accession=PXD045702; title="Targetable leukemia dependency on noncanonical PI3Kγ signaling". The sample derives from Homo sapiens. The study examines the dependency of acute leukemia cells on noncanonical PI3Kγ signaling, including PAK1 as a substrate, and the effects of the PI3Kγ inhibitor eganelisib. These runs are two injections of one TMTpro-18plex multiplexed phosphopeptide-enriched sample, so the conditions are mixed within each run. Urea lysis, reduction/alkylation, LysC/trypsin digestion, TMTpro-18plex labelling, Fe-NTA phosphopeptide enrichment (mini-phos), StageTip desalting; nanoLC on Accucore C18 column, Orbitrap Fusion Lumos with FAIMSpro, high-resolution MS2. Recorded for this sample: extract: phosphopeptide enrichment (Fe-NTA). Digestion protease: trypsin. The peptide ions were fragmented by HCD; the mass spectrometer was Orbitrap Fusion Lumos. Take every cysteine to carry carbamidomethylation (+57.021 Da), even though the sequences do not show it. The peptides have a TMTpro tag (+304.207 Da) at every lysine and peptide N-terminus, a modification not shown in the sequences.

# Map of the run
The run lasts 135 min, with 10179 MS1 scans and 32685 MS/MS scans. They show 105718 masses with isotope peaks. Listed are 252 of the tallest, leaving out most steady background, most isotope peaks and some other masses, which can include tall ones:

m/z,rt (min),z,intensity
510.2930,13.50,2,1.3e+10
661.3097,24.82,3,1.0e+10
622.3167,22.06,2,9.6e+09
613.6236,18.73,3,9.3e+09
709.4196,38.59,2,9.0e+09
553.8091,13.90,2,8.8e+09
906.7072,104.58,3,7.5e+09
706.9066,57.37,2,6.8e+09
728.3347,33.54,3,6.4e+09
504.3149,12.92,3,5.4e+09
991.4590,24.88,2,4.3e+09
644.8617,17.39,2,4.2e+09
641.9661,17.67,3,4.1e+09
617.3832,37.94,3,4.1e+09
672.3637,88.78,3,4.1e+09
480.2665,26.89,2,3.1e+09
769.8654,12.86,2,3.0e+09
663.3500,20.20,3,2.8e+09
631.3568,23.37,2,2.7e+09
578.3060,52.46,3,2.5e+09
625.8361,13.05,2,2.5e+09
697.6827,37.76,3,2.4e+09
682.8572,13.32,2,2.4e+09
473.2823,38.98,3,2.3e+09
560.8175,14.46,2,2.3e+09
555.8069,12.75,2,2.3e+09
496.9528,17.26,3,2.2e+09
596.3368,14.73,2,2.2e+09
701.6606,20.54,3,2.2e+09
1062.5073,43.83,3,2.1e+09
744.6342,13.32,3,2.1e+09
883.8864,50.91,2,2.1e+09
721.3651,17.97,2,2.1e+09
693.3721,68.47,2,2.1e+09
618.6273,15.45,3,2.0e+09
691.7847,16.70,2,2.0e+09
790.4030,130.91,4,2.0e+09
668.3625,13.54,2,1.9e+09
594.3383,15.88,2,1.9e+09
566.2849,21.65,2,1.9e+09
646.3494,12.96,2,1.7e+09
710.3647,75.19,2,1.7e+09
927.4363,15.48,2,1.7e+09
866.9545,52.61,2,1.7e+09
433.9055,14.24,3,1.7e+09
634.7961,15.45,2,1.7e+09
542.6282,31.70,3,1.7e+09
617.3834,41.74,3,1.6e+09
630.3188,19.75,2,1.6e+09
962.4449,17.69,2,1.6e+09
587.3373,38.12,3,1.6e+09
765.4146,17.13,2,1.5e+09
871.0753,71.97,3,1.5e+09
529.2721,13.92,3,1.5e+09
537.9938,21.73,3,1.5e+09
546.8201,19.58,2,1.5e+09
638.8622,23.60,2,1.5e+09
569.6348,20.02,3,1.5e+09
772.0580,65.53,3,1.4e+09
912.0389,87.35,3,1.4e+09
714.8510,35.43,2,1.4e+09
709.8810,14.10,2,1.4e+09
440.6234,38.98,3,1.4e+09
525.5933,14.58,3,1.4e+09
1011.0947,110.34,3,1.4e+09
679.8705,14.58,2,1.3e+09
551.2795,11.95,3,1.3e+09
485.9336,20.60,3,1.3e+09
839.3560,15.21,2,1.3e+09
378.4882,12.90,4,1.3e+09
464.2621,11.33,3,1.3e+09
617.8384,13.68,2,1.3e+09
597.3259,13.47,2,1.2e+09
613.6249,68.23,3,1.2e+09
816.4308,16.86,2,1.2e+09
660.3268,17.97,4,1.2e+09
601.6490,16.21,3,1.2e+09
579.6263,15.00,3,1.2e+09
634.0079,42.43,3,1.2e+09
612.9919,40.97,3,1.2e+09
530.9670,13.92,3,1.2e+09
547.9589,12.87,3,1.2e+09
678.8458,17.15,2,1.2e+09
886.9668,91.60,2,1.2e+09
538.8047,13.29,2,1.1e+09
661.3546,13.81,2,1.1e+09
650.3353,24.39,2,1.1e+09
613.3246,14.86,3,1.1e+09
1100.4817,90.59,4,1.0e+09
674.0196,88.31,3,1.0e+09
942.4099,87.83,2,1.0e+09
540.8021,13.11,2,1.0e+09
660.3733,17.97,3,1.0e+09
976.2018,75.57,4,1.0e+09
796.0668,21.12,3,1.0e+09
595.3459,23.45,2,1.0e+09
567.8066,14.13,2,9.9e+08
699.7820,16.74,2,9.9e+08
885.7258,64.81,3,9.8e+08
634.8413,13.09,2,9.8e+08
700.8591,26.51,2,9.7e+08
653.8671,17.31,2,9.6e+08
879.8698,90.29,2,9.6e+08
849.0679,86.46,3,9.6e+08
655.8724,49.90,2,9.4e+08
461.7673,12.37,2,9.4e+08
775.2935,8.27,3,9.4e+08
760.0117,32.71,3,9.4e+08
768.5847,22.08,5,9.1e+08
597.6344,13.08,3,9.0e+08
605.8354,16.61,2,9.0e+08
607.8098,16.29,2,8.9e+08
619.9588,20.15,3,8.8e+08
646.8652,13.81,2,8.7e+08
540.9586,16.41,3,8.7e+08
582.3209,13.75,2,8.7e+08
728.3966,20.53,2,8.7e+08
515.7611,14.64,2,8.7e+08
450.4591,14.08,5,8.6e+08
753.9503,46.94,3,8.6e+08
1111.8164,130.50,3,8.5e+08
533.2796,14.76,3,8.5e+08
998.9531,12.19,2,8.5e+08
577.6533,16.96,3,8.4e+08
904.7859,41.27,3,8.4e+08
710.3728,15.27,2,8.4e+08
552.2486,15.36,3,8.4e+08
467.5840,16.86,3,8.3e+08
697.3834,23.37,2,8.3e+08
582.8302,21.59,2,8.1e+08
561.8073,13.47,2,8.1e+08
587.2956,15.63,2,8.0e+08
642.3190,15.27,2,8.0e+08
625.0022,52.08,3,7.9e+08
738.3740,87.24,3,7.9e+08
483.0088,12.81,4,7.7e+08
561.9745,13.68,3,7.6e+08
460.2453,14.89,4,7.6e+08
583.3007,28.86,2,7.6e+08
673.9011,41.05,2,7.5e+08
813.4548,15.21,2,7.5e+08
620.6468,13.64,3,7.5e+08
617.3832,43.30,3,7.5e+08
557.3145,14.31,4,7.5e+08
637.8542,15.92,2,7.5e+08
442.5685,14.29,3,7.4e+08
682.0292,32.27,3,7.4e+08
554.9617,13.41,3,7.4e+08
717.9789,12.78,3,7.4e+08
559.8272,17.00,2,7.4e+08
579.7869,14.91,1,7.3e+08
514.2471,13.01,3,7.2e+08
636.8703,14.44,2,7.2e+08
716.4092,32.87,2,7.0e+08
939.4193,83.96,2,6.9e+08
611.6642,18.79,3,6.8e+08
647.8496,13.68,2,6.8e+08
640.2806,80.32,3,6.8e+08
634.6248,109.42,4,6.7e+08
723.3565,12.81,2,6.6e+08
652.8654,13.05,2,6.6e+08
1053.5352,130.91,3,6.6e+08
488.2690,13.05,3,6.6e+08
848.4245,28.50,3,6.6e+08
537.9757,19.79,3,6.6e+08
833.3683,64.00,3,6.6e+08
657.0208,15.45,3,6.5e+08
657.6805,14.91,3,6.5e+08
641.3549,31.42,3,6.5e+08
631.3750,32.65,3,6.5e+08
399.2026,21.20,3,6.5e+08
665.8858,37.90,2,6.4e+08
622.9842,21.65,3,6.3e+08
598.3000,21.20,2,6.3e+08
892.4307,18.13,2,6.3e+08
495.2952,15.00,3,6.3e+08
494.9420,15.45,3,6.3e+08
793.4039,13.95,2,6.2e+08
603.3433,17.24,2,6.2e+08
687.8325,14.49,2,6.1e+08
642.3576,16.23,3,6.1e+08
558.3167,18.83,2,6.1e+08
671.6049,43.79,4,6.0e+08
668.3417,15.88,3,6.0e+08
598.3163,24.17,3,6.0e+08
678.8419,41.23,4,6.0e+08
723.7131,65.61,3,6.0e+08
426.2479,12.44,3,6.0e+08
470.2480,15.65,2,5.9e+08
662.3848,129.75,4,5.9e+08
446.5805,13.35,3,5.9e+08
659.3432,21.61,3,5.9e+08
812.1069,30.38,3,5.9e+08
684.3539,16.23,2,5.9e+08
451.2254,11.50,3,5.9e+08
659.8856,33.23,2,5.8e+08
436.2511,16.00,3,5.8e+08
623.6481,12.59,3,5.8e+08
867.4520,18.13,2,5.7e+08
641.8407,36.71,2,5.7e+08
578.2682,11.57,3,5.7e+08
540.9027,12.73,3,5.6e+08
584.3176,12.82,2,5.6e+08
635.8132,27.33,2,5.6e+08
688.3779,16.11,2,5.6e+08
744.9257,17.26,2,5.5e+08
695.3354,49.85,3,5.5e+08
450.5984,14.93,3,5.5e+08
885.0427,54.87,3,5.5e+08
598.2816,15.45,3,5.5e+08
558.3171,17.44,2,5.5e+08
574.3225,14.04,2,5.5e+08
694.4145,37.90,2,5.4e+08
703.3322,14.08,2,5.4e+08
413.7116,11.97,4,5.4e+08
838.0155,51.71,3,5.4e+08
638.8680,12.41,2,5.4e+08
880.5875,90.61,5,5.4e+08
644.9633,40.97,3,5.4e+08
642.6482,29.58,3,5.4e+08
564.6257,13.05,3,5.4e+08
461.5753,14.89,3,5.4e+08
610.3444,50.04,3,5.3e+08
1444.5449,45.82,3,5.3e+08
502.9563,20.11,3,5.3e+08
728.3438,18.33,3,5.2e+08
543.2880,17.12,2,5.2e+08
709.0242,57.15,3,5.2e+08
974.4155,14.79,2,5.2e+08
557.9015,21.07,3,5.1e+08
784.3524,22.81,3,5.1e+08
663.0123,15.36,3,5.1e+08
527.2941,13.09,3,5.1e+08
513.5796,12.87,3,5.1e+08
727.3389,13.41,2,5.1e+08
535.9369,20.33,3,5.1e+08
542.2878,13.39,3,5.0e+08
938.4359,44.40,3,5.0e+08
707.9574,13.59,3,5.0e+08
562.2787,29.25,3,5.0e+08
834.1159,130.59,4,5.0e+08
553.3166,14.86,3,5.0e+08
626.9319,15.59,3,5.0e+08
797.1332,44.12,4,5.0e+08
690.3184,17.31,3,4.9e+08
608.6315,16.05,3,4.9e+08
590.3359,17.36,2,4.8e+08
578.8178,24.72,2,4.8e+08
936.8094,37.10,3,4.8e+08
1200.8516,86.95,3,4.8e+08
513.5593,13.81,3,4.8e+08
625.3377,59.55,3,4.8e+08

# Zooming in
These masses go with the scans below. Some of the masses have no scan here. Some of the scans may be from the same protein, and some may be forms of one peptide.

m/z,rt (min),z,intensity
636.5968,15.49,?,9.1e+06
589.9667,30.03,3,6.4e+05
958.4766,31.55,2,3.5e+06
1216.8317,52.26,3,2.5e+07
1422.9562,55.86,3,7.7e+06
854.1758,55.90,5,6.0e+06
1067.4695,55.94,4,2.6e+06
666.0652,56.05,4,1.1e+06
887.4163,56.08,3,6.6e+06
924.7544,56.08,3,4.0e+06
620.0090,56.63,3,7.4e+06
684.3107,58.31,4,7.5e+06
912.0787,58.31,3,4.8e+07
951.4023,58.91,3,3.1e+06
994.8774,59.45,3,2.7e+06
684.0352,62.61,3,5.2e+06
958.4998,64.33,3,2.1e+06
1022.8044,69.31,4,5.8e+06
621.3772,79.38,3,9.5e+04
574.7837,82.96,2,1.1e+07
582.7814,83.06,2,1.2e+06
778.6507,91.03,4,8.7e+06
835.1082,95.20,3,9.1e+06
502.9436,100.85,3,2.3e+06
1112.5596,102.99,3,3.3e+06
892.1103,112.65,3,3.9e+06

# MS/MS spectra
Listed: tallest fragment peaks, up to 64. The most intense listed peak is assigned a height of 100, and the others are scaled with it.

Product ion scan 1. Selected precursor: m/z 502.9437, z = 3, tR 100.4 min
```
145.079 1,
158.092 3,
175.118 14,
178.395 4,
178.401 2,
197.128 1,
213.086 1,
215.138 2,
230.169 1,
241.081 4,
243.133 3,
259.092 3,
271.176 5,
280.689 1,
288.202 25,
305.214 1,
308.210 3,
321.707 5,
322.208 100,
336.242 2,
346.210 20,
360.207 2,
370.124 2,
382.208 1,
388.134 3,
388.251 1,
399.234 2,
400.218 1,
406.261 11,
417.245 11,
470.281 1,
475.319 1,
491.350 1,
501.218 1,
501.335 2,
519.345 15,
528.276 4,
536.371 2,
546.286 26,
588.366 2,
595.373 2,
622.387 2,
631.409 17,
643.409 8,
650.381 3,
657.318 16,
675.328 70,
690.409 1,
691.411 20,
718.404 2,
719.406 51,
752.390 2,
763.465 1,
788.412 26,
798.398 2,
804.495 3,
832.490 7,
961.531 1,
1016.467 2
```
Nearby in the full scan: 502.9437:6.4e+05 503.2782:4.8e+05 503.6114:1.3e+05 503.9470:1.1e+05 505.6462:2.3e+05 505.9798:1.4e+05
Best hit: TLS(-h2o)MIEEEIR (0.90)
Ion assignments: 175.118 y1; 288.202 y2; 417.245 y3; 546.286 y4; 675.328 y5; 788.412 y6; 406.261 b1; 519.345 b2; 588.366 b3; 719.406 b4; 832.490 b5; 961.531 b6; 158.092 y1-NH3; 271.176 y2-NH3; 399.234 y3-H2O; 400.218 y3-NH3; 528.276 y4-H2O; 657.318 y5-H2O; 501.335 b2-H2O; 491.350 a2; 691.411 a4; 804.495 a5; 215.138 int. IE-CO; 241.081 int. EE-H2O; 243.133 int. IE; 259.092 int. EE; 370.124 int. EEE-H2O; 388.134 int. EEE; 501.218 int. IEEE; 305.214 intact tag

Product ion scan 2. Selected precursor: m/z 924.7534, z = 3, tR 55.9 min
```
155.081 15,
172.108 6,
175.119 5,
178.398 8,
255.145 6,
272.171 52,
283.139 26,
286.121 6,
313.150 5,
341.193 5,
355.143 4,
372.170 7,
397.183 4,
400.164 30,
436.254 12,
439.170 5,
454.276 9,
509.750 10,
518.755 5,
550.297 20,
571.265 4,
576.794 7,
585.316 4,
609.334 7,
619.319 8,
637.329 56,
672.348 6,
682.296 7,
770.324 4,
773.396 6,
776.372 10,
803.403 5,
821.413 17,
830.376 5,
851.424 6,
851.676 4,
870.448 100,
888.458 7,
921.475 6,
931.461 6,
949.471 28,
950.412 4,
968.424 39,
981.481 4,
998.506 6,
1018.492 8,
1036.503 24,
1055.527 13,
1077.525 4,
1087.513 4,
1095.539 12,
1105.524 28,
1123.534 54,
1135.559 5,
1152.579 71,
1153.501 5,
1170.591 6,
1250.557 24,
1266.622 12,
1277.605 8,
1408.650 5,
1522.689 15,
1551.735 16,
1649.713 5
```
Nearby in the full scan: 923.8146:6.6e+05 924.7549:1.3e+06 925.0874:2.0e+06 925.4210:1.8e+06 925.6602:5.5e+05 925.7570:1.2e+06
Best hit: MNSPSQSSPGMNPGQPTSMLS(ph)PR (0.99)
Ion assignments: 175.119 y1; 272.171 y2; 439.170 y3; 770.324 y6; 968.424 y8; 1153.501 y10; 1250.557 y11; 1649.713 y15; 436.254 b1; 550.297 b2; 637.329 b3; 821.413 b5; 949.471 b6; 1036.503 b7; 1123.534 b8; 1277.605 b10; 1408.650 b11; 1522.689 b12; 255.145 y2-NH3; 341.193 y3-H3PO4; 454.276 y4-H3PO4; 585.316 y5-H3PO4; 672.348 y6-H3PO4; 773.396 y7-H3PO4; 870.448 y8-H3PO4; 950.412 y8-H2O; 998.506 y9-H3PO4; 1055.527 y10-H3PO4; 1152.579 y11-H3PO4; 576.794 y11-H3PO4^2+; 1266.622 y12-H3PO4; 1551.735 y15-H3PO4; 776.372 y15-H3PO4^2+; 619.319 b3-H2O; 803.403 b5-H2O; 931.461 b6-H2O; 1018.492 b7-H2O; 1105.524 b8-H2O; 609.334 a3; 921.475 a6; 1095.539 a8; 155.081 int. PG; 283.139 int. PGQ; 286.121 int. PGM; 313.150 int. PSQ; 397.183 int. NPGQ; 400.164 int. PGMN

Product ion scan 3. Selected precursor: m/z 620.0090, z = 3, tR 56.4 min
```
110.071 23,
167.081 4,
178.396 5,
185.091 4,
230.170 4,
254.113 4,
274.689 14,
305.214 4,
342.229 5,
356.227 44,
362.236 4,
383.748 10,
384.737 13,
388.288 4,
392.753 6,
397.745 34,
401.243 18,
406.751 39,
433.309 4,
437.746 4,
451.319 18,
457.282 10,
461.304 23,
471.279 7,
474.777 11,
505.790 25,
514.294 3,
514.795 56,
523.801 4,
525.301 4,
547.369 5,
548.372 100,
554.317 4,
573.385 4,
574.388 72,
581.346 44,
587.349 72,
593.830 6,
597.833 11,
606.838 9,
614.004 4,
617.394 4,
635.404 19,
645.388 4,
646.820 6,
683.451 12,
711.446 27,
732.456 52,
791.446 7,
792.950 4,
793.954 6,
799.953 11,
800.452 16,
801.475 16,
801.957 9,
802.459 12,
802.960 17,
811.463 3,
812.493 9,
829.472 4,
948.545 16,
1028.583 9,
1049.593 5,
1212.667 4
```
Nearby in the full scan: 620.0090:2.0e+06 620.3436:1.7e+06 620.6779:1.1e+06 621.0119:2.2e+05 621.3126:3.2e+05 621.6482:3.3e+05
Best hit: GVLHTFS(ph)PSPK (0.99)
Ion assignments: 451.319 y1; 548.372 y2; 274.689 y2^2+; 635.404 y3; 732.456 y4; 362.236 b1; 461.304 b2; 574.388 b3; 711.446 b4; 356.227 b4^2+; 812.493 b5; 406.751 b5^2+; 617.394 y3-H2O; 801.475 y5-H3PO4; 401.243 y5-H3PO4^2+; 948.545 y6-H3PO4; 474.777 y6-H3PO4^2+; 1049.593 y7-H3PO4; 525.301 y7-H3PO4^2+; 593.830 y8-H3PO4^2+; 397.745 b5-H2O^2+; 471.279 b6-H2O^2+; 1028.583 b7-H3PO4; 514.795 b7-H3PO4^2+; 1212.667 b9-H3PO4; 606.838 b9-H3PO4^2+; 646.820 b9-H2O^2+; 433.309 a2; 683.451 a4; 587.349 prec-H3PO4^3+; 614.004 prec-H2O^3+; 167.081 int. PS-H2O; 185.091 int. PS; 110.071 immonium H; 305.214 intact tag

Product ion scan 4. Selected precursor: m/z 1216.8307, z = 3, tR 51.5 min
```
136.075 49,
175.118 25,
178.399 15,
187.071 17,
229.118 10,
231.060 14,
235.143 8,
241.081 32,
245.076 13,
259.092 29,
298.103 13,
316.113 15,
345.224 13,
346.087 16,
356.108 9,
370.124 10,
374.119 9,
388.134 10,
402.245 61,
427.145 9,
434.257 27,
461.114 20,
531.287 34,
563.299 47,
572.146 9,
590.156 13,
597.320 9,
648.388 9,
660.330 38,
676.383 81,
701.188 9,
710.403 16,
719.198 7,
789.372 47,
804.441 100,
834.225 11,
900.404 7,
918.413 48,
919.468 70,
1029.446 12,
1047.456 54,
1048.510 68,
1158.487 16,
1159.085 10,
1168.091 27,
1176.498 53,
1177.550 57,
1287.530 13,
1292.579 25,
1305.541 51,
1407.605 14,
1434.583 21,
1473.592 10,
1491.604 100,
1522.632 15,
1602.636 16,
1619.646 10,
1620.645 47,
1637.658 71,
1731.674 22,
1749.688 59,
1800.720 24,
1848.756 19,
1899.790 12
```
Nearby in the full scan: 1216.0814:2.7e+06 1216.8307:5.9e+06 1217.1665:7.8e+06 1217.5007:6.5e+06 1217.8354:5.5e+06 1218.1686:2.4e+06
Best hit: EEIQDEEDDDDYVEEGEEEEEEEEGGLR (0.99)
Ion assignments: 175.118 y1; 345.224 y3; 402.245 y4; 531.287 y5; 660.330 y6; 789.372 y7; 918.413 y8; 1047.456 y9; 1176.498 y10; 1305.541 y11; 1434.583 y12; 1491.604 y13; 1620.645 y14; 1749.688 y15; 1848.756 y16; 434.257 b1; 563.299 b2; 676.383 b3; 804.441 b4; 919.468 b5; 1048.510 b6; 1177.550 b7; 1292.579 b8; 1407.605 b9; 1522.632 b10; 1637.658 b11; 1800.720 b12; 1899.790 b13; 900.404 y8-H2O; 1029.446 y9-H2O; 1158.487 y10-H2O; 1287.530 y11-H2O; 1473.592 y13-H2O; 1602.636 y14-H2O; 1731.674 y15-H2O; 1619.646 b11-H2O; 648.388 a3; 187.071 int. EG; 229.118 int. VE; 231.060 int. DD; 241.081 int. EE-H2O; 245.076 int. DE; 259.092 int. EE; 298.103 int. EEG-H2O; 316.113 int. EEG; 346.087 int. DDD; 356.108 int. DEE-H2O; 370.124 int. EEE-H2O; 374.119 int. DEE; 388.134 int. EEE; 461.114 int. DDDD; 136.075 immonium Y

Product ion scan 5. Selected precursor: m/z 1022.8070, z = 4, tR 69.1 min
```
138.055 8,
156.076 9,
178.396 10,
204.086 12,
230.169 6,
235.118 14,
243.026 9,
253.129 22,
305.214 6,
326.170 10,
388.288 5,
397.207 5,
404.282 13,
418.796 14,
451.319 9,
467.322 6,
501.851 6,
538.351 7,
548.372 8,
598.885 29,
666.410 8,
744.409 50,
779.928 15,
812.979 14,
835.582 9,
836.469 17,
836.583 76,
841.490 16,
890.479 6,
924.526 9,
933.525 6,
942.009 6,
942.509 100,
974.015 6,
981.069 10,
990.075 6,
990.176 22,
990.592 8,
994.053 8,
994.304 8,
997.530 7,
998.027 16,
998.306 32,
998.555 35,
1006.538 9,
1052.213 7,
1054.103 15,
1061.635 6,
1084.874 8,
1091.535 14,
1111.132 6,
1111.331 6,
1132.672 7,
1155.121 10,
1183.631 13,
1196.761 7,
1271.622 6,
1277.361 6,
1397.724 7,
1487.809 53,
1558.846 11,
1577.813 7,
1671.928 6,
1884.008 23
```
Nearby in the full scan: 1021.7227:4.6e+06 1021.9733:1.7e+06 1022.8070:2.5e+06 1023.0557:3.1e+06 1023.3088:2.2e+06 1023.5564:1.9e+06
Best hit: VKPPPS(ph)PTTEGPSLQPDLAPEEAAGTQRPK (0.99)
Ion assignments: 451.319 y1; 548.372 y2; 990.592 y6; 1061.635 y7; 1132.672 y8; 1487.809 y11; 744.409 y11^2+; 1558.846 y12; 779.928 y12^2+; 1671.928 y13; 836.469 y13^2+; 1884.008 y15; 942.509 y15^2+; 1006.538 y16^2+; 1155.121 y19^2+; 1183.631 y20^2+; 1397.724 y24^2+; 1084.874 y28^3+; 404.282 b1; 836.583 b2; 418.796 b2^2+; 467.322 b3^2+; 890.479 b11^2+; 997.530 y16-H2O^2+; 998.027 y16-NH3^2+; 1577.813 y28-H3PO4^2+; 1196.761 b6-H3PO4; 598.885 b6-H3PO4^2+; 812.979 b10-H3PO4^2+; 841.490 b11-H3PO4^2+; 933.525 b13-H3PO4^2+; 974.015 b13-NH3^2+; 990.075 b14-H3PO4^2+; 1054.103 b15-H3PO4^2+; 998.306 prec-H3PO4^4+; 326.170 int. PDL; 397.207 int. PDLA; 305.214 intact tag; 998.555 prec-H3PO4^4+ isotope

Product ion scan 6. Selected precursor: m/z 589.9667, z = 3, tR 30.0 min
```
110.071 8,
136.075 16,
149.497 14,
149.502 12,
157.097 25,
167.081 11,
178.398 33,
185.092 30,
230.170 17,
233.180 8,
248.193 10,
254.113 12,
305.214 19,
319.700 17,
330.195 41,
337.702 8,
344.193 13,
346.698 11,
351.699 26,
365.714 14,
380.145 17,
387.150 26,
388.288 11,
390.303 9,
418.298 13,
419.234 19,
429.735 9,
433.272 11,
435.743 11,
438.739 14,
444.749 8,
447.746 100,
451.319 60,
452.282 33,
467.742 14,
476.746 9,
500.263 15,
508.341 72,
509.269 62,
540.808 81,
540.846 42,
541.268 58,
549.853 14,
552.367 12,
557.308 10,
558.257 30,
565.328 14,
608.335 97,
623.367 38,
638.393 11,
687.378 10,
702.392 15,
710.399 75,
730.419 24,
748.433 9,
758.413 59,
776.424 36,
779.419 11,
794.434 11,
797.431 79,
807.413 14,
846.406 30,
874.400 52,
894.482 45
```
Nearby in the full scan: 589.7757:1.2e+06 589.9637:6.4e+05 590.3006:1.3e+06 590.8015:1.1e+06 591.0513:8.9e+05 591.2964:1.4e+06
Best hit: FSS(ph)PAPSSDGK (0.75) / FS(ph)SPAPSSDGK (0.25)
Ion assignments for the leading candidate: 451.319 y1; 508.341 y2; 623.367 y3; 710.399 y4; 797.431 y5; 894.482 y6; 447.746 y6^2+; 452.282 b1; 874.400 b5; 346.698 y4-H2O^2+; 779.419 y5-H2O; 438.739 y6-H2O^2+; 608.335 b3-H3PO4; 776.424 b5-H3PO4; 846.406 a5; 557.308 prec-H3PO4^3+; 157.097 int. PS-CO; 167.081 int. PS-H2O; 185.092 int. PS; 387.150 int. PSSD; 305.214 intact tag

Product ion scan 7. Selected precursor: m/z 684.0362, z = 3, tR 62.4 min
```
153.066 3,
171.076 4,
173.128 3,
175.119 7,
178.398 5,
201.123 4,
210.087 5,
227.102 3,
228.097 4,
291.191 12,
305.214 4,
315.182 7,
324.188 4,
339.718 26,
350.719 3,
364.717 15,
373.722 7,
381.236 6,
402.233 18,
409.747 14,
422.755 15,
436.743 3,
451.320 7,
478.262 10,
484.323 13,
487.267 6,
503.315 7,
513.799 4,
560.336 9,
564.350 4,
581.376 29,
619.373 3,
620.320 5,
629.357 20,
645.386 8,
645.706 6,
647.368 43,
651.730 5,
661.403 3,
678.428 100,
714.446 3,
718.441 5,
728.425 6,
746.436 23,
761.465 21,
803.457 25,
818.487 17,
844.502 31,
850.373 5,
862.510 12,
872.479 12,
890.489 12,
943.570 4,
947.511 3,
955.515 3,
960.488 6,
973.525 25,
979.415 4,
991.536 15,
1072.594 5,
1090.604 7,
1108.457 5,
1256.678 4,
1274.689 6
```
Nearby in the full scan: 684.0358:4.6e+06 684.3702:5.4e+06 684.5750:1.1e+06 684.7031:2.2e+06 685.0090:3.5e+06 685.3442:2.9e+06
Best hit: PTGSVGSTVTT(ph)PPPLVR (0.99)
Ion assignments: 175.119 y1; 484.323 y4; 581.376 y5; 291.191 y5^2+; 678.428 y6; 339.718 y6^2+; 960.488 y8; 503.315 b2; 560.336 b3; 647.368 b4; 746.436 b5; 803.457 b6; 890.489 b7; 991.536 b8; 1090.604 b9; 564.350 y5-NH3; 661.403 y6-NH3; 761.465 y7-H3PO4; 381.236 y7-H3PO4^2+; 862.510 y8-H3PO4; 629.357 b4-H2O; 728.425 b5-H2O; 872.479 b7-H2O; 973.525 b8-H2O; 1072.594 b9-H2O; 1274.689 b11-H3PO4; 619.373 a4; 718.441 a5; 173.128 int. TV-CO; 201.123 int. TV; 305.214 intact tag

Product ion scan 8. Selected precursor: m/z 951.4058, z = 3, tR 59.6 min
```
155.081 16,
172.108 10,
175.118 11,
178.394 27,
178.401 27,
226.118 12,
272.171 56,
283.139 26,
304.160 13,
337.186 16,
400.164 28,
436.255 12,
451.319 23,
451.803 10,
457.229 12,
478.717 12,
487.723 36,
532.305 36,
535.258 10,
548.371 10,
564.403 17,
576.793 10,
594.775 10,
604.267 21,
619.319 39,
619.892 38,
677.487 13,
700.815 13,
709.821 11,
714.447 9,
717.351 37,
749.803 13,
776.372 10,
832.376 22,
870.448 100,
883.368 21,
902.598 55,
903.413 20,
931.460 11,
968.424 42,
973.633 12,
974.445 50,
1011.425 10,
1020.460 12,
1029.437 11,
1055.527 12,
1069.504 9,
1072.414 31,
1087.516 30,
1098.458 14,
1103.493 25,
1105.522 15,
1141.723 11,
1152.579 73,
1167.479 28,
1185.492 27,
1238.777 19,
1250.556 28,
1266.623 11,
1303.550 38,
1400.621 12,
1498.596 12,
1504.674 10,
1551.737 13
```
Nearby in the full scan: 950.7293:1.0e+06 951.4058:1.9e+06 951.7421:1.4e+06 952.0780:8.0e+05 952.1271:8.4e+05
Compared with scan 2, the neutral mass is about 79.96 Da heavier. The peaks in common include scan 2's b1, y1, y2, y8 and y11. Shifted by that mass: that scan's b6 to 1029.437.
Best hit: MNS(ph)PSQSSPGMNPGQPTSMLS(ph)PR (0.75) / MNS(ph)PSQSSPGMNPGQPTS(ph)MLSPR (0.10)
Ion assignments for the leading candidate: 175.118 y1; 272.171 y2; 968.424 y8; 1250.556 y11; 436.255 b1; 1029.437 b6; 870.448 y8-H3PO4; 1055.527 y10-H3PO4; 1152.579 y11-H3PO4; 576.793 y11-H3PO4^2+; 1266.623 y12-H3PO4; 1551.737 y15-H3PO4; 776.372 y15-H3PO4^2+; 619.319 b3-H3PO4; 883.368 b5-H2O; 931.460 b6-H3PO4; 1011.425 b6-H2O; 1098.458 b7-H2O; 1105.522 b8-H3PO4; 1185.492 b8-H2O; 1504.674 b12-H3PO4; 283.139 int. PGQ; 400.164 int. PGMN

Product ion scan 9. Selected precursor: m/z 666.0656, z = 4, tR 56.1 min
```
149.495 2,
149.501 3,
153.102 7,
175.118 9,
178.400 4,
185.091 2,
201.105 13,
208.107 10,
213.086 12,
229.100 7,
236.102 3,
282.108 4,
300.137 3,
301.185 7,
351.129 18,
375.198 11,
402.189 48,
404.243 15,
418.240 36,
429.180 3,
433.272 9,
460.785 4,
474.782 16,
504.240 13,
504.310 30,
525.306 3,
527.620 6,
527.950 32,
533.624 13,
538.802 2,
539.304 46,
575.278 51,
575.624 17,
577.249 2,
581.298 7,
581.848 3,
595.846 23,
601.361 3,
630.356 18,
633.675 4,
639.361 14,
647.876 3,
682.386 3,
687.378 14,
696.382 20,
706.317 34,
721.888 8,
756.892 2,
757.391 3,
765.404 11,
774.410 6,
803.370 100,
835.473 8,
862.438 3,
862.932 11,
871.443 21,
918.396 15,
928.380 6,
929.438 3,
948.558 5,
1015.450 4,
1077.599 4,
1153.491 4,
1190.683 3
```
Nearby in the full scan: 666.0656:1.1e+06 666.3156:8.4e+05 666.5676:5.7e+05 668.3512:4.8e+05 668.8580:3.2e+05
Best hit: QAPPHIELSNSS(ph)PDPMAEAER with an M+1 precursor (0.65) / QAPPHIELS(ph)NSSPDPMAEAER with an M+1 precursor (0.20) / QAPPHIELSNS(ph)SPDPMAEAER with an M+1 precursor (0.15)
Ion assignments for the leading candidate: 175.118 y1; 375.198 y3; 504.240 y4; 575.278 y5; 706.317 y6; 803.370 y7; 402.189 y7^2+; 918.396 y8; 1015.450 y9; 433.272 b1; 504.310 b2; 601.361 b3; 835.473 b5; 418.240 b5^2+; 948.558 b6; 474.782 b6^2+; 1077.599 b7; 539.304 b7^2+; 1190.683 b8; 595.846 b8^2+; 639.361 b9^2+; 696.382 b10^2+; 929.438 b14^2+; 630.356 b9-H2O^2+; 687.378 b10-H2O^2+; 774.410 b12-H3PO4^2+; 185.091 int. PD-CO; 201.105 int. PM-CO; 213.086 int. PD; 229.100 int. PM; 300.137 int. PMA; 429.180 int. PMAE

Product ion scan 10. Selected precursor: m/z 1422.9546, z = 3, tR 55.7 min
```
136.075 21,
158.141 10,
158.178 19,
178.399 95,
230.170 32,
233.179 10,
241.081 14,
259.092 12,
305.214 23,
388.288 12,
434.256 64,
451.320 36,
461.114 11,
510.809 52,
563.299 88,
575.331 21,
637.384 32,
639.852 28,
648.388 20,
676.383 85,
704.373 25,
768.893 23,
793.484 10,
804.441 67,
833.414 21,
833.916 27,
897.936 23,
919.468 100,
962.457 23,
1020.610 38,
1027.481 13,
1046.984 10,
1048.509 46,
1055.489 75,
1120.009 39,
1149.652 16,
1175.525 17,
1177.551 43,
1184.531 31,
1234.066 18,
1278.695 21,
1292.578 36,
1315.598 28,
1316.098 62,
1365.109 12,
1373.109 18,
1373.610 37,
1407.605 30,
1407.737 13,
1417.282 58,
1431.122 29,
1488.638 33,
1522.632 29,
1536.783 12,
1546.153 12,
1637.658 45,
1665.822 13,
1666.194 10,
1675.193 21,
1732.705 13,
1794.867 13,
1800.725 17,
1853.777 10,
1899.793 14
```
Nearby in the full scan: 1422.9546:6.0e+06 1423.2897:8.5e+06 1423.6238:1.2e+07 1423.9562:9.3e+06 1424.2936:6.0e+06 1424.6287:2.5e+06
Against scan 4, this peptide measures about 618.37 Da heavier. Shared peaks include that scan's b6, b7, b8, b9, b10, b11, b12 and b13. Shifted by that mass: that scan's y1 to 793.484 (y4 here), y4 to 1020.610 (y7 here), y5 to 1149.652 (y8 here), y6 to 1278.695 (y9 here), y7 to 1407.737 (y10 here).
Best hit: EEIQDEEDDDDYVEEGEEEEEEEEGGLRGEK (0.99)
Ion assignments: 451.320 y1; 637.384 y3; 793.484 y4; 1020.610 y7; 510.809 y7^2+; 1149.652 y8; 575.331 y8^2+; 1278.695 y9; 639.852 y9^2+; 1407.737 y10; 704.373 y10^2+; 1536.783 y11; 768.893 y11^2+; 1665.822 y12; 833.414 y12^2+; 1794.867 y13; 897.936 y13^2+; 962.457 y14^2+; 1055.489 y16^2+; 1120.009 y17^2+; 1184.531 y18^2+; 1234.066 y19^2+; 1315.598 y20^2+; 1373.109 y21^2+; 434.256 b1; 563.299 b2; 676.383 b3; 804.441 b4; 919.468 b5; 1048.509 b6; 1177.551 b7; 1292.578 b8; 1407.605 b9; 1522.632 b10; 1637.658 b11; 1800.725 b12; 1899.793 b13; 1046.984 y16-NH3^2+; 1175.525 y18-H2O^2+; 1666.194 y26-NH3^2+; 648.388 a3; 1417.282 prec-NH3^3+; 241.081 int. EE-H2O; 259.092 int. EE; 461.114 int. DDDD; 136.075 immonium Y; 305.214 intact tag; 833.916 y12^2+ isotope; 1316.098 y20^2+ isotope; 1373.610 y21^2+ isotope

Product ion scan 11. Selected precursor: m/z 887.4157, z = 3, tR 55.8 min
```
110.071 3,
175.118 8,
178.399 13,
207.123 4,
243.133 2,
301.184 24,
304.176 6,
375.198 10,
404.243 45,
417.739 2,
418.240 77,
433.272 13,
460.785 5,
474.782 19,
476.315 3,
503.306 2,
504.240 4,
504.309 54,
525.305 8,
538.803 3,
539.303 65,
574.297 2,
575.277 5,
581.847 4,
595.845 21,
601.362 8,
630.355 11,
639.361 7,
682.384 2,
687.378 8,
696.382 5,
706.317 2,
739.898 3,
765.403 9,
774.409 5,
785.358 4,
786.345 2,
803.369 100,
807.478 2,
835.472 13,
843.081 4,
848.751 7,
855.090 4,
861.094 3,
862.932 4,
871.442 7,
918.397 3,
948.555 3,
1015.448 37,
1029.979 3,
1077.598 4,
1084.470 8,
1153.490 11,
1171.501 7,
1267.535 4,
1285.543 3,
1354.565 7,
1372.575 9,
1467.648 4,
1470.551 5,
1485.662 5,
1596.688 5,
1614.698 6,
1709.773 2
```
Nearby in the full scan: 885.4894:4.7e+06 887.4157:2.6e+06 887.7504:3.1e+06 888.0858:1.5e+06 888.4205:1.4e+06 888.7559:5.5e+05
Best hit: QAPPHIELSNSS(ph)PDPMAEAER (0.98)
Ion assignments: 175.118 y1; 375.198 y3; 504.240 y4; 575.277 y5; 706.317 y6; 803.369 y7; 918.397 y8; 1015.448 y9; 1470.551 y13; 433.272 b1; 504.309 b2; 601.362 b3; 835.472 b5; 418.240 b5^2+; 948.555 b6; 474.782 b6^2+; 1077.598 b7; 539.303 b7^2+; 595.845 b8^2+; 639.361 b9^2+; 696.382 b10^2+; 739.898 b11^2+; 785.358 y7-H2O; 786.345 y7-NH3; 1084.470 y10-H3PO4; 1171.501 y11-H3PO4; 1285.543 y12-H3PO4; 1372.575 y13-H3PO4; 1485.662 y14-H3PO4; 1614.698 y15-H3PO4; 1029.979 y19-H3PO4^2+; 630.355 b9-H2O^2+; 687.378 b10-H2O^2+; 774.409 b12-H3PO4^2+; 476.315 a2; 807.478 a5; 243.133 int. IE; 574.297 int. PPHIE; 110.071 immonium H

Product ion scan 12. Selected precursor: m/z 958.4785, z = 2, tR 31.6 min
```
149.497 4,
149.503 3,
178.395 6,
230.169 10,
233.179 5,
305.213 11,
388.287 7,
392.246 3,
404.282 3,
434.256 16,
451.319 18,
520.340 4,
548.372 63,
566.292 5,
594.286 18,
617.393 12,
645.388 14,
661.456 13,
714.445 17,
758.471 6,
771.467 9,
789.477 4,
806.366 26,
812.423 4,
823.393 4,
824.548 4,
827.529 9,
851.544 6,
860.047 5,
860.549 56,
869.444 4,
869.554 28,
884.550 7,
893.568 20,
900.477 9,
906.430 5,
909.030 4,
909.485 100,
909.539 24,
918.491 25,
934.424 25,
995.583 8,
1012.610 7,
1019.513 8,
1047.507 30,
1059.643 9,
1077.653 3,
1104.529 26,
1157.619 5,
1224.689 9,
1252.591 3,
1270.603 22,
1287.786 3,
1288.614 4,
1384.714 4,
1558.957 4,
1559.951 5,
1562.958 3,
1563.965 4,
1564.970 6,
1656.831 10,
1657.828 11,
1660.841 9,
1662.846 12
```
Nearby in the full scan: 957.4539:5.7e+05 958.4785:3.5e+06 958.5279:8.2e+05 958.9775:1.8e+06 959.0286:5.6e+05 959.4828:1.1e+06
Best hit: ECPDQLGPS(ph)PK (0.99)
Ion assignments: 451.319 y1; 548.372 y2; 812.423 y4; 869.444 y5; 434.256 b1; 594.286 b2; 806.366 b4; 934.424 b5; 1047.507 b6; 1104.529 b7; 617.393 y3-H3PO4; 714.445 y4-H3PO4; 771.467 y5-H3PO4; 884.550 y6-H3PO4; 1012.610 y7-H3PO4; 1224.689 y9-H3PO4; 1384.714 y10-H3PO4; 1270.603 b9-H3PO4; 566.292 a2; 906.430 a5; 1019.513 a6; 909.485 prec-H3PO4^2+; 305.213 intact tag

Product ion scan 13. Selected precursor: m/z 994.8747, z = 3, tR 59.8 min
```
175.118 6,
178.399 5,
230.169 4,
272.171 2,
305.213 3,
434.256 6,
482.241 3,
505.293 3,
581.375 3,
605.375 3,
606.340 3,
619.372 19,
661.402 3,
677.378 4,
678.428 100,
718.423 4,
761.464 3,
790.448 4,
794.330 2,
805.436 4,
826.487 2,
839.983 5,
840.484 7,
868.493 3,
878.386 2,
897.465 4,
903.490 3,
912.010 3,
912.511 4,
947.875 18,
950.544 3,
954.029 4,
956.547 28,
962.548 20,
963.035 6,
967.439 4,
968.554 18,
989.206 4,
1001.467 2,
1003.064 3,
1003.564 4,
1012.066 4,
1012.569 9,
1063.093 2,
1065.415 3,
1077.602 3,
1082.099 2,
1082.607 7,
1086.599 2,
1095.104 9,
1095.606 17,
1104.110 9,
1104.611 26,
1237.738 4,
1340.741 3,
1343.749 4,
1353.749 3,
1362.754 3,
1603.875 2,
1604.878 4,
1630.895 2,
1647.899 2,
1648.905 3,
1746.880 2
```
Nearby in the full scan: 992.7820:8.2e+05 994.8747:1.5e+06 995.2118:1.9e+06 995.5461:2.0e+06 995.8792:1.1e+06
Against scan 7, this peptide measures about 932.52 Da heavier. The peaks in common include that scan's y1, y5 and y6.
Best hit: EATAQKPTGSVGSTVTT(ph)PPPLVR (0.85) / EATAQKPTGSVGSTVT(ph)TPPPLVR (0.05) / EATAQKPTGSVGST(ph)VTTPPPLVR (0.05)
Ion assignments for the leading candidate: 175.118 y1; 581.375 y5; 678.428 y6; 434.256 b1; 505.293 b2; 606.340 b3; 677.378 b4; 805.436 b5; 1237.738 b6; 619.372 b6^2+; 718.423 b8^2+; 790.448 b10^2+; 839.983 b11^2+; 868.493 b12^2+; 912.010 b13^2+; 1012.066 b15^2+; 661.402 y6-NH3; 761.464 y7-H3PO4; 1647.899 y17-H3PO4; 903.490 b13-NH3^2+; 954.029 b14-NH3^2+; 1003.064 b15-H2O^2+; 1104.110 b17-H3PO4^2+; 989.206 prec-NH3^3+; 305.213 intact tag; 840.484 b11^2+ isotope; 912.511 b13^2+ isotope; 1003.564 b15-H2O^2+ isotope; 1012.569 b15^2+ isotope; 1648.905 y17-H3PO4 isotope

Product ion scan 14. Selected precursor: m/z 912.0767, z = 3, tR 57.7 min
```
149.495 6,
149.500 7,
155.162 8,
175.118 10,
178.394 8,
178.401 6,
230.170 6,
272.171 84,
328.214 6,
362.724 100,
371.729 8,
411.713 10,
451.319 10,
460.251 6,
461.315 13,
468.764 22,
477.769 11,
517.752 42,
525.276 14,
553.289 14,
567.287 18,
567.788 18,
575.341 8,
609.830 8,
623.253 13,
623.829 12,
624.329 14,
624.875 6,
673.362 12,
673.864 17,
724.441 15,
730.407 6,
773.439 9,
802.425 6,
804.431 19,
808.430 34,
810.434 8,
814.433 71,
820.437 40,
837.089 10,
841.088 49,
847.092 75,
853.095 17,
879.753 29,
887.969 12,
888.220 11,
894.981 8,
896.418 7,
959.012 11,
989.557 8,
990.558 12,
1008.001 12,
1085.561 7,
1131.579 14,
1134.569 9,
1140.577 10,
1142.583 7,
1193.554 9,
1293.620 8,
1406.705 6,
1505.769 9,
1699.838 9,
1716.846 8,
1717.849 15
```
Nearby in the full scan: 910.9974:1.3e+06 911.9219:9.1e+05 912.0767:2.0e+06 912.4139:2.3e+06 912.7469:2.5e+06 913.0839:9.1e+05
Best hit: RPPS(ph)PDVIVLS(ph)DNEQPSS(ph)PR (0.95)
Ion assignments: 175.118 y1; 272.171 y2; 623.253 y5; 461.315 b1; 328.214 b3^2+; 411.713 b4^2+; 517.752 b6^2+; 567.287 b7^2+; 623.829 b8^2+; 673.362 b9^2+; 525.276 y5-H3PO4; 896.418 y8-H3PO4; 724.441 b4-H3PO4; 362.724 b4-H3PO4^2+; 468.764 b6-H3PO4^2+; 567.788 b7^2+ isotope; 624.329 b8^2+ isotope; 673.864 b9^2+ isotope

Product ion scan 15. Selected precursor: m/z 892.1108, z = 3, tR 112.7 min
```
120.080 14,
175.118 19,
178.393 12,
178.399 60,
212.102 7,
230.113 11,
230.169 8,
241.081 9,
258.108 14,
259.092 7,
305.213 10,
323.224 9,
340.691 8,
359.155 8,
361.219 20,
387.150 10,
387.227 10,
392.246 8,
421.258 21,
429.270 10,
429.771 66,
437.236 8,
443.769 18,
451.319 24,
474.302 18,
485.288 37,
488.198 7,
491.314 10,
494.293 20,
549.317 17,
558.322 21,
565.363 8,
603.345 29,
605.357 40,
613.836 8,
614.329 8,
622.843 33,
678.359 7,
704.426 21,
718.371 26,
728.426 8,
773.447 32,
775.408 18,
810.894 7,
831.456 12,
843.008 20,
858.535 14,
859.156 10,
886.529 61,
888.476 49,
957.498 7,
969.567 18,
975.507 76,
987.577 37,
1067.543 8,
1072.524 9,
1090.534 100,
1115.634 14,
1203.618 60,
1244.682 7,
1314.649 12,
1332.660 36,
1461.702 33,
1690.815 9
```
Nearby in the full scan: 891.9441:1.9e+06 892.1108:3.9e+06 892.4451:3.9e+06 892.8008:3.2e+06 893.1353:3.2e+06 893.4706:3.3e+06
Best hit: SVNVS(ph)LTQEELDSGLDELSVR (0.99)
Ion assignments: 175.118 y1; 361.219 y3; 474.302 y4; 603.345 y5; 718.371 y6; 831.456 y7; 888.476 y8; 975.507 y9; 1090.534 y10; 1203.618 y11; 1332.660 y12; 1461.702 y13; 1690.815 y15; 392.246 b1; 491.314 b2; 605.357 b3; 704.426 b4; 957.498 y9-H2O; 1072.524 y10-H2O; 1314.649 y12-H2O; 773.447 b5-H3PO4; 886.529 b6-H3PO4; 987.577 b7-H3PO4; 1067.543 b7-H2O; 1115.634 b8-H3PO4; 1244.682 b9-H3PO4; 212.102 int. TQ-H2O; 230.113 int. TQ; 241.081 int. EE-H2O; 258.108 int. QE; 259.092 int. EE; 359.155 int. TQE; 387.150 int. QEE; 488.198 int. TQEE; 305.213 intact tag

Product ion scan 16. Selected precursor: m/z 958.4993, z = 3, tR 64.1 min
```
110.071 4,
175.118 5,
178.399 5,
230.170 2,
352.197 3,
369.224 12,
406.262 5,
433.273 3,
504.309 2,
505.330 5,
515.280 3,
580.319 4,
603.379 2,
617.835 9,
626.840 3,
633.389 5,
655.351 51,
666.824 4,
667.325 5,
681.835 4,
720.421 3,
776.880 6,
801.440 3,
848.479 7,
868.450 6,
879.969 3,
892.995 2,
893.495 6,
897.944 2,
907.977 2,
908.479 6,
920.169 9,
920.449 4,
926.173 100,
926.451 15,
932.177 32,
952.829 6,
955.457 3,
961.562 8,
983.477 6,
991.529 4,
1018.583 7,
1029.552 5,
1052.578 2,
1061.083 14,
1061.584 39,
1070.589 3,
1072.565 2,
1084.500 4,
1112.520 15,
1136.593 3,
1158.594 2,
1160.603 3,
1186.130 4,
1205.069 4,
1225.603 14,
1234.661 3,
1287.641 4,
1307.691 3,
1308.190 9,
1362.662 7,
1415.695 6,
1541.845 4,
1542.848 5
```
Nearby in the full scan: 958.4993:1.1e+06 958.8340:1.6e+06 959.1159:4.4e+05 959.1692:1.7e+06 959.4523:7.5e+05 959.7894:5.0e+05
Best hit: TVQSQIGPPLTDSRPLGS(ph)PPNATR (0.99)
Ion assignments: 175.118 y1; 655.351 y6; 666.824 y12^2+; 406.262 b1; 505.330 b2; 633.389 b3; 720.421 b4; 848.479 b5; 961.562 b6; 1018.583 b7; 1541.845 b12; 892.995 b14^2+; 1158.594 b19^2+; 991.529 y10-H3PO4; 1234.661 y12-H3PO4; 617.835 y12-H3PO4^2+; 907.977 y18-H3PO4^2+; 1225.603 y23-H2O^2+; 1061.083 b18-H3PO4^2+; 952.829 prec-NH3^3+; 667.325 y12^2+ isotope; 1542.848 b12 isotope

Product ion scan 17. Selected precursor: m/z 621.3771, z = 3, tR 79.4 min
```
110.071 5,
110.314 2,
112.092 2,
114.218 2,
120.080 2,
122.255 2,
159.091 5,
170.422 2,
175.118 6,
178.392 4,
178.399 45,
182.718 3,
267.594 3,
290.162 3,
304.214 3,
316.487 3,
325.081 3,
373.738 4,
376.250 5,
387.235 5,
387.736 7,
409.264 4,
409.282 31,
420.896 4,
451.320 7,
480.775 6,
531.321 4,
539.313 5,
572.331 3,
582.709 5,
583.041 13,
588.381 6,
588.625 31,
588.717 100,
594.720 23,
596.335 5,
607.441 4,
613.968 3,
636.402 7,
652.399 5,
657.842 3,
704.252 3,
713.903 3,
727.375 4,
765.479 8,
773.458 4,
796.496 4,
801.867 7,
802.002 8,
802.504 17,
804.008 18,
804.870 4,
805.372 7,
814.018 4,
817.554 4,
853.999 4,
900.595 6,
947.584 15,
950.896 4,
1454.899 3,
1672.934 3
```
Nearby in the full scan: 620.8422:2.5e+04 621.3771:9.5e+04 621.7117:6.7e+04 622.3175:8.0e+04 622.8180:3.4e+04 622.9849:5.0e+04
Best hit: unknown

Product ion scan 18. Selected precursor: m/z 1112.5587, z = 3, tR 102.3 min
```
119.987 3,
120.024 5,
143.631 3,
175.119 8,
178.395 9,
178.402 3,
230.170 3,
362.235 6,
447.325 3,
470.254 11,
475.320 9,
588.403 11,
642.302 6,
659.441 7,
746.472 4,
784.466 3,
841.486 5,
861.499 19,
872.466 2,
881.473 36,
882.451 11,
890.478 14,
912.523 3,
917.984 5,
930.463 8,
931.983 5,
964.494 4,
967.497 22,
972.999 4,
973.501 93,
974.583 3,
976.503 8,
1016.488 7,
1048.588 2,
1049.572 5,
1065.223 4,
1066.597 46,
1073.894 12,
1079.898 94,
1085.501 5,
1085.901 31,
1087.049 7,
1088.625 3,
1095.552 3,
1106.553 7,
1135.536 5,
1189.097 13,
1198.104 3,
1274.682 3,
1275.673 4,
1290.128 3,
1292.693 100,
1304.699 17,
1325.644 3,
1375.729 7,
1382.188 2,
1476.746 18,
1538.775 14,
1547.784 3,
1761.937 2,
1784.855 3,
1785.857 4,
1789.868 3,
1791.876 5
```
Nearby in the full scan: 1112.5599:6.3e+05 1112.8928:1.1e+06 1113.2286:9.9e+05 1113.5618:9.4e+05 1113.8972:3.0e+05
Best hit: GLLASDLNTDGDMRVT(ph)PEPGAGPTQGLLR (0.99)
Ion assignments: 175.119 y1; 784.466 y7; 841.486 y8; 912.523 y9; 1066.597 y11; 1292.693 y13; 930.463 y17^2+; 1016.488 y19^2+; 362.235 b1; 475.320 b2; 588.403 b3; 659.441 b4; 746.472 b5; 861.499 b6; 974.583 b7; 1088.625 b8; 1304.699 b10; 1476.746 b12; 882.451 b14^2+; 931.983 b15^2+; 1135.536 b18^2+; 1048.588 y11-H2O; 1049.572 y11-NH3; 1274.682 y13-H2O; 1275.673 y13-NH3; 1375.729 y14-H3PO4; 1761.937 y17-H3PO4; 881.473 y17-H3PO4^2+; 967.497 y19-H3PO4^2+; 1189.097 y23-H3PO4^2+; 1290.128 y25-H3PO4^2+; 1325.644 y26-H3PO4^2+; 1382.188 y27-H3PO4^2+; 973.501 b16-H3PO4^2+; 447.325 a2; 1079.898 prec-H3PO4^3+; 1106.553 prec-H2O^3+

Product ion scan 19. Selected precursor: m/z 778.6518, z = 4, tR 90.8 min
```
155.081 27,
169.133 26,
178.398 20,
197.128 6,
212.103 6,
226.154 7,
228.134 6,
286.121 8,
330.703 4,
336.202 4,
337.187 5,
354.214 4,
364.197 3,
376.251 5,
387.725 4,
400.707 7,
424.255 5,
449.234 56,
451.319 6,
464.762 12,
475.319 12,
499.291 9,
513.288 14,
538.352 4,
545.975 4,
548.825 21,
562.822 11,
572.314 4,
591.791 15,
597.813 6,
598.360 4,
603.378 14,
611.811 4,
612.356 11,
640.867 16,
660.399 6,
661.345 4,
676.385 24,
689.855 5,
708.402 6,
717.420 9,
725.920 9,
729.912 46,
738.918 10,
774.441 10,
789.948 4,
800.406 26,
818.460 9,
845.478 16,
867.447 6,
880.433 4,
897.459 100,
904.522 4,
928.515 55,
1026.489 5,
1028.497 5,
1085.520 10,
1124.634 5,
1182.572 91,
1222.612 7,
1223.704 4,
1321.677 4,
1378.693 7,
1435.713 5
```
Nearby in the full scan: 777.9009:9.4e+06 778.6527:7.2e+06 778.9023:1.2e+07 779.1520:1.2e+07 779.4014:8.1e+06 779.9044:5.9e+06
Best hit: AVQGGGAT(ph)PVVGAVQGPVPGMPPMTQAPR (0.99)
Ion assignments: 572.314 y5; 800.406 y7; 400.707 y7^2+; 897.459 y8; 449.234 y8^2+; 1028.497 y9; 1085.520 y10; 1182.572 y11; 591.791 y11^2+; 689.855 y13^2+; 1435.713 y14; 867.447 y17^2+; 376.251 b1; 475.319 b2; 603.378 b3; 660.399 b4; 717.420 b5; 774.441 b6; 845.478 b7; 1026.489 b8; 1222.612 b10; 1321.677 b11; 1378.693 b12; 880.433 y8-NH3; 928.515 b8-H3PO4; 1124.634 b10-H3PO4; 1223.704 b11-H3PO4; 155.081 int. GP; 169.133 int. PV-CO; 197.128 int. PV; 228.134 int. VQ; 286.121 int. PGM; 424.255 int. PVVGA

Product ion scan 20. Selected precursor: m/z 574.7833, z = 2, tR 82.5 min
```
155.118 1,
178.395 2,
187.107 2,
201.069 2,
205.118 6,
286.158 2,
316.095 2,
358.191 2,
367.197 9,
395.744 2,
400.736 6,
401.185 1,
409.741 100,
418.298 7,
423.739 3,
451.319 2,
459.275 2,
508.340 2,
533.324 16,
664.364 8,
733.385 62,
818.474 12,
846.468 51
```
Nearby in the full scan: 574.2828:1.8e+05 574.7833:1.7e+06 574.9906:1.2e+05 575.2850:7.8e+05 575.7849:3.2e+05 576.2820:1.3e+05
Best hit: LDMS(ph)LVS (0.99)
Ion assignments: 205.118 y2; 418.298 b1; 533.324 b2; 664.364 b3; 187.107 y2-H2O; 733.385 b4-H3PO4; 846.468 b5-H3PO4

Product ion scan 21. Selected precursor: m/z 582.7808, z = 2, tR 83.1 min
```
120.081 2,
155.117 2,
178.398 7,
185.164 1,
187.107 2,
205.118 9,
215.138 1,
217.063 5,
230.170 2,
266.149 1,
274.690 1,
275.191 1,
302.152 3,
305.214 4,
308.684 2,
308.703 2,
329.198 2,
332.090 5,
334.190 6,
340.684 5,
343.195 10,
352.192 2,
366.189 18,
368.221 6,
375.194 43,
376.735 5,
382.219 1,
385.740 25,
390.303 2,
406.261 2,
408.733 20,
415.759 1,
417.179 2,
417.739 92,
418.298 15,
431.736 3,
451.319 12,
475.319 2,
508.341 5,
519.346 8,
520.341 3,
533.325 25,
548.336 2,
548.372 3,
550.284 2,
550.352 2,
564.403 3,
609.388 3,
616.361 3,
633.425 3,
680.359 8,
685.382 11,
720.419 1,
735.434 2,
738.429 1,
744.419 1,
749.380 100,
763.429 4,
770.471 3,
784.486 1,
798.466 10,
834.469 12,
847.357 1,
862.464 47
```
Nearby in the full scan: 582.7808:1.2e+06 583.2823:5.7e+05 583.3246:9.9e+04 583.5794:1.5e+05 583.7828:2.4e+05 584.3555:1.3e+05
Relative to scan 20, this peptide measures about 15.99 Da heavier. The peaks in common include that scan's b1, b2 and y2. Moved by the same mass: scan 20's b3 to 680.359.
Best hit: LDM(ox)S(ph)LVS (0.99)
Ion assignments: 205.118 y2; 418.298 b1; 533.325 b2; 680.359 b3; 847.357 b4; 187.107 y2-H2O; 616.361 b3-CH4SO; 749.380 b4-H3PO4; 862.464 b5-H3PO4; 390.303 a1; 305.214 intact tag

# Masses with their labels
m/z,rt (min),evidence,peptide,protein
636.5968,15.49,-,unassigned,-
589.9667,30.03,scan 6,FSS(ph)PAPSSDGK (site uncertain),PHF12
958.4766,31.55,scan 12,ECPDQLGPS(ph)PK,NCOA2
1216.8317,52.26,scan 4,EEIQDEEDDDDYVEEGEEEEEEEEGGLR,ANP32E
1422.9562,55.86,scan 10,EEIQDEEDDDDYVEEGEEEEEEEEGGLRGEK,ANP32E
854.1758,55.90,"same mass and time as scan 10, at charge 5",EEIQDEEDDDDYVEEGEEEEEEEEGGLRGEK,ANP32E
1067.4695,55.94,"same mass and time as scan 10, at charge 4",EEIQDEEDDDDYVEEGEEEEEEEEGGLRGEK,ANP32E
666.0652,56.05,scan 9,QAPPHIELSNSS(ph)PDPMAEAER with an M+1 precursor (site uncertain),PALM2AKAP2
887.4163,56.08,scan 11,QAPPHIELSNSS(ph)PDPMAEAER,PALM2AKAP2
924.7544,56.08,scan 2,MNSPSQSSPGMNPGQPTSMLS(ph)PR,NCOA2
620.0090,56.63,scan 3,GVLHTFS(ph)PSPK,GATAD2A
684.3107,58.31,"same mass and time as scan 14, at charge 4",RPPS(ph)PDVIVLS(ph)DNEQPSS(ph)PR,GATAD2A
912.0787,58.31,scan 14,RPPS(ph)PDVIVLS(ph)DNEQPSS(ph)PR,GATAD2A
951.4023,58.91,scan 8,MNS(ph)PSQSSPGMNPGQPTSMLS(ph)PR (site uncertain),NCOA2
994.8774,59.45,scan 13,EATAQKPTGSVGSTVTT(ph)PPPLVR (site uncertain),GATAD2A
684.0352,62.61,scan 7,PTGSVGSTVTT(ph)PPPLVR,GATAD2A
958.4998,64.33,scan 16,TVQSQIGPPLTDSRPLGS(ph)PPNATR,PHF12
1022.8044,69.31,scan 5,VKPPPS(ph)PTTEGPSLQPDLAPEEAAGTQRPK,PALM2AKAP2
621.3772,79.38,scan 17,unassigned,-
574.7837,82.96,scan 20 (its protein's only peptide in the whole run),LDMS(ph)LVS,CENPO (rests on one peptide)
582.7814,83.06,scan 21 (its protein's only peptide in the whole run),LDM(ox)S(ph)LVS,CENPO (rests on one peptide)
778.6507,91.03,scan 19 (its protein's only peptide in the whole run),AVQGGGAT(ph)PVVGAVQGPVPGMPPMTQAPR,SNRPA (rests on one peptide)
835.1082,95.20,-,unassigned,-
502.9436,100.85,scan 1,TLS(-h2o)MIEEEIR,PALM2AKAP2
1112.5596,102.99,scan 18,GLLASDLNTDGDMRVT(ph)PEPGAGPTQGLLR,GATAD2A
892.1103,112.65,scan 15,SVNVS(ph)LTQEELDSGLDELSVR,PALM2AKAP2

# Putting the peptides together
- Scans 1, 5, 9, 11 and 15: 4 peptides of PALM2-AKAP2 fusion protein (PALM2AKAP2, Q9Y2D5). These scans cover residues 341-361, 692-712, 949-958 and 1004-1033 of its 1103 residues.
- Scans 2, 8 and 12: 2 peptides of Nuclear receptor coactivator 2 (NCOA2, Q15596). These scans cover residues 21-31 and 467-489 of its 1464 residues.
- Scans 3, 7, 13, 14 and 18: 5 peptides of Transcriptional repressor p66-alpha (GATAD2A, Q86YP4). These scans cover residues 34-62, 97-116, 173-195 and 540-550 of its 633 residues.
- Scans 4 and 10: 2 peptides of Acidic leucine-rich nuclear phosphoprotein 32 family member E (ANP32E, Q9BTT0). These scans cover residues 224-254 of its 268 residues.
- Scans 6 and 16: 2 peptides of PHD finger protein 12 (PHF12, Q96QT6). These scans cover residues 645-668 and 689-699 of its 1004 residues.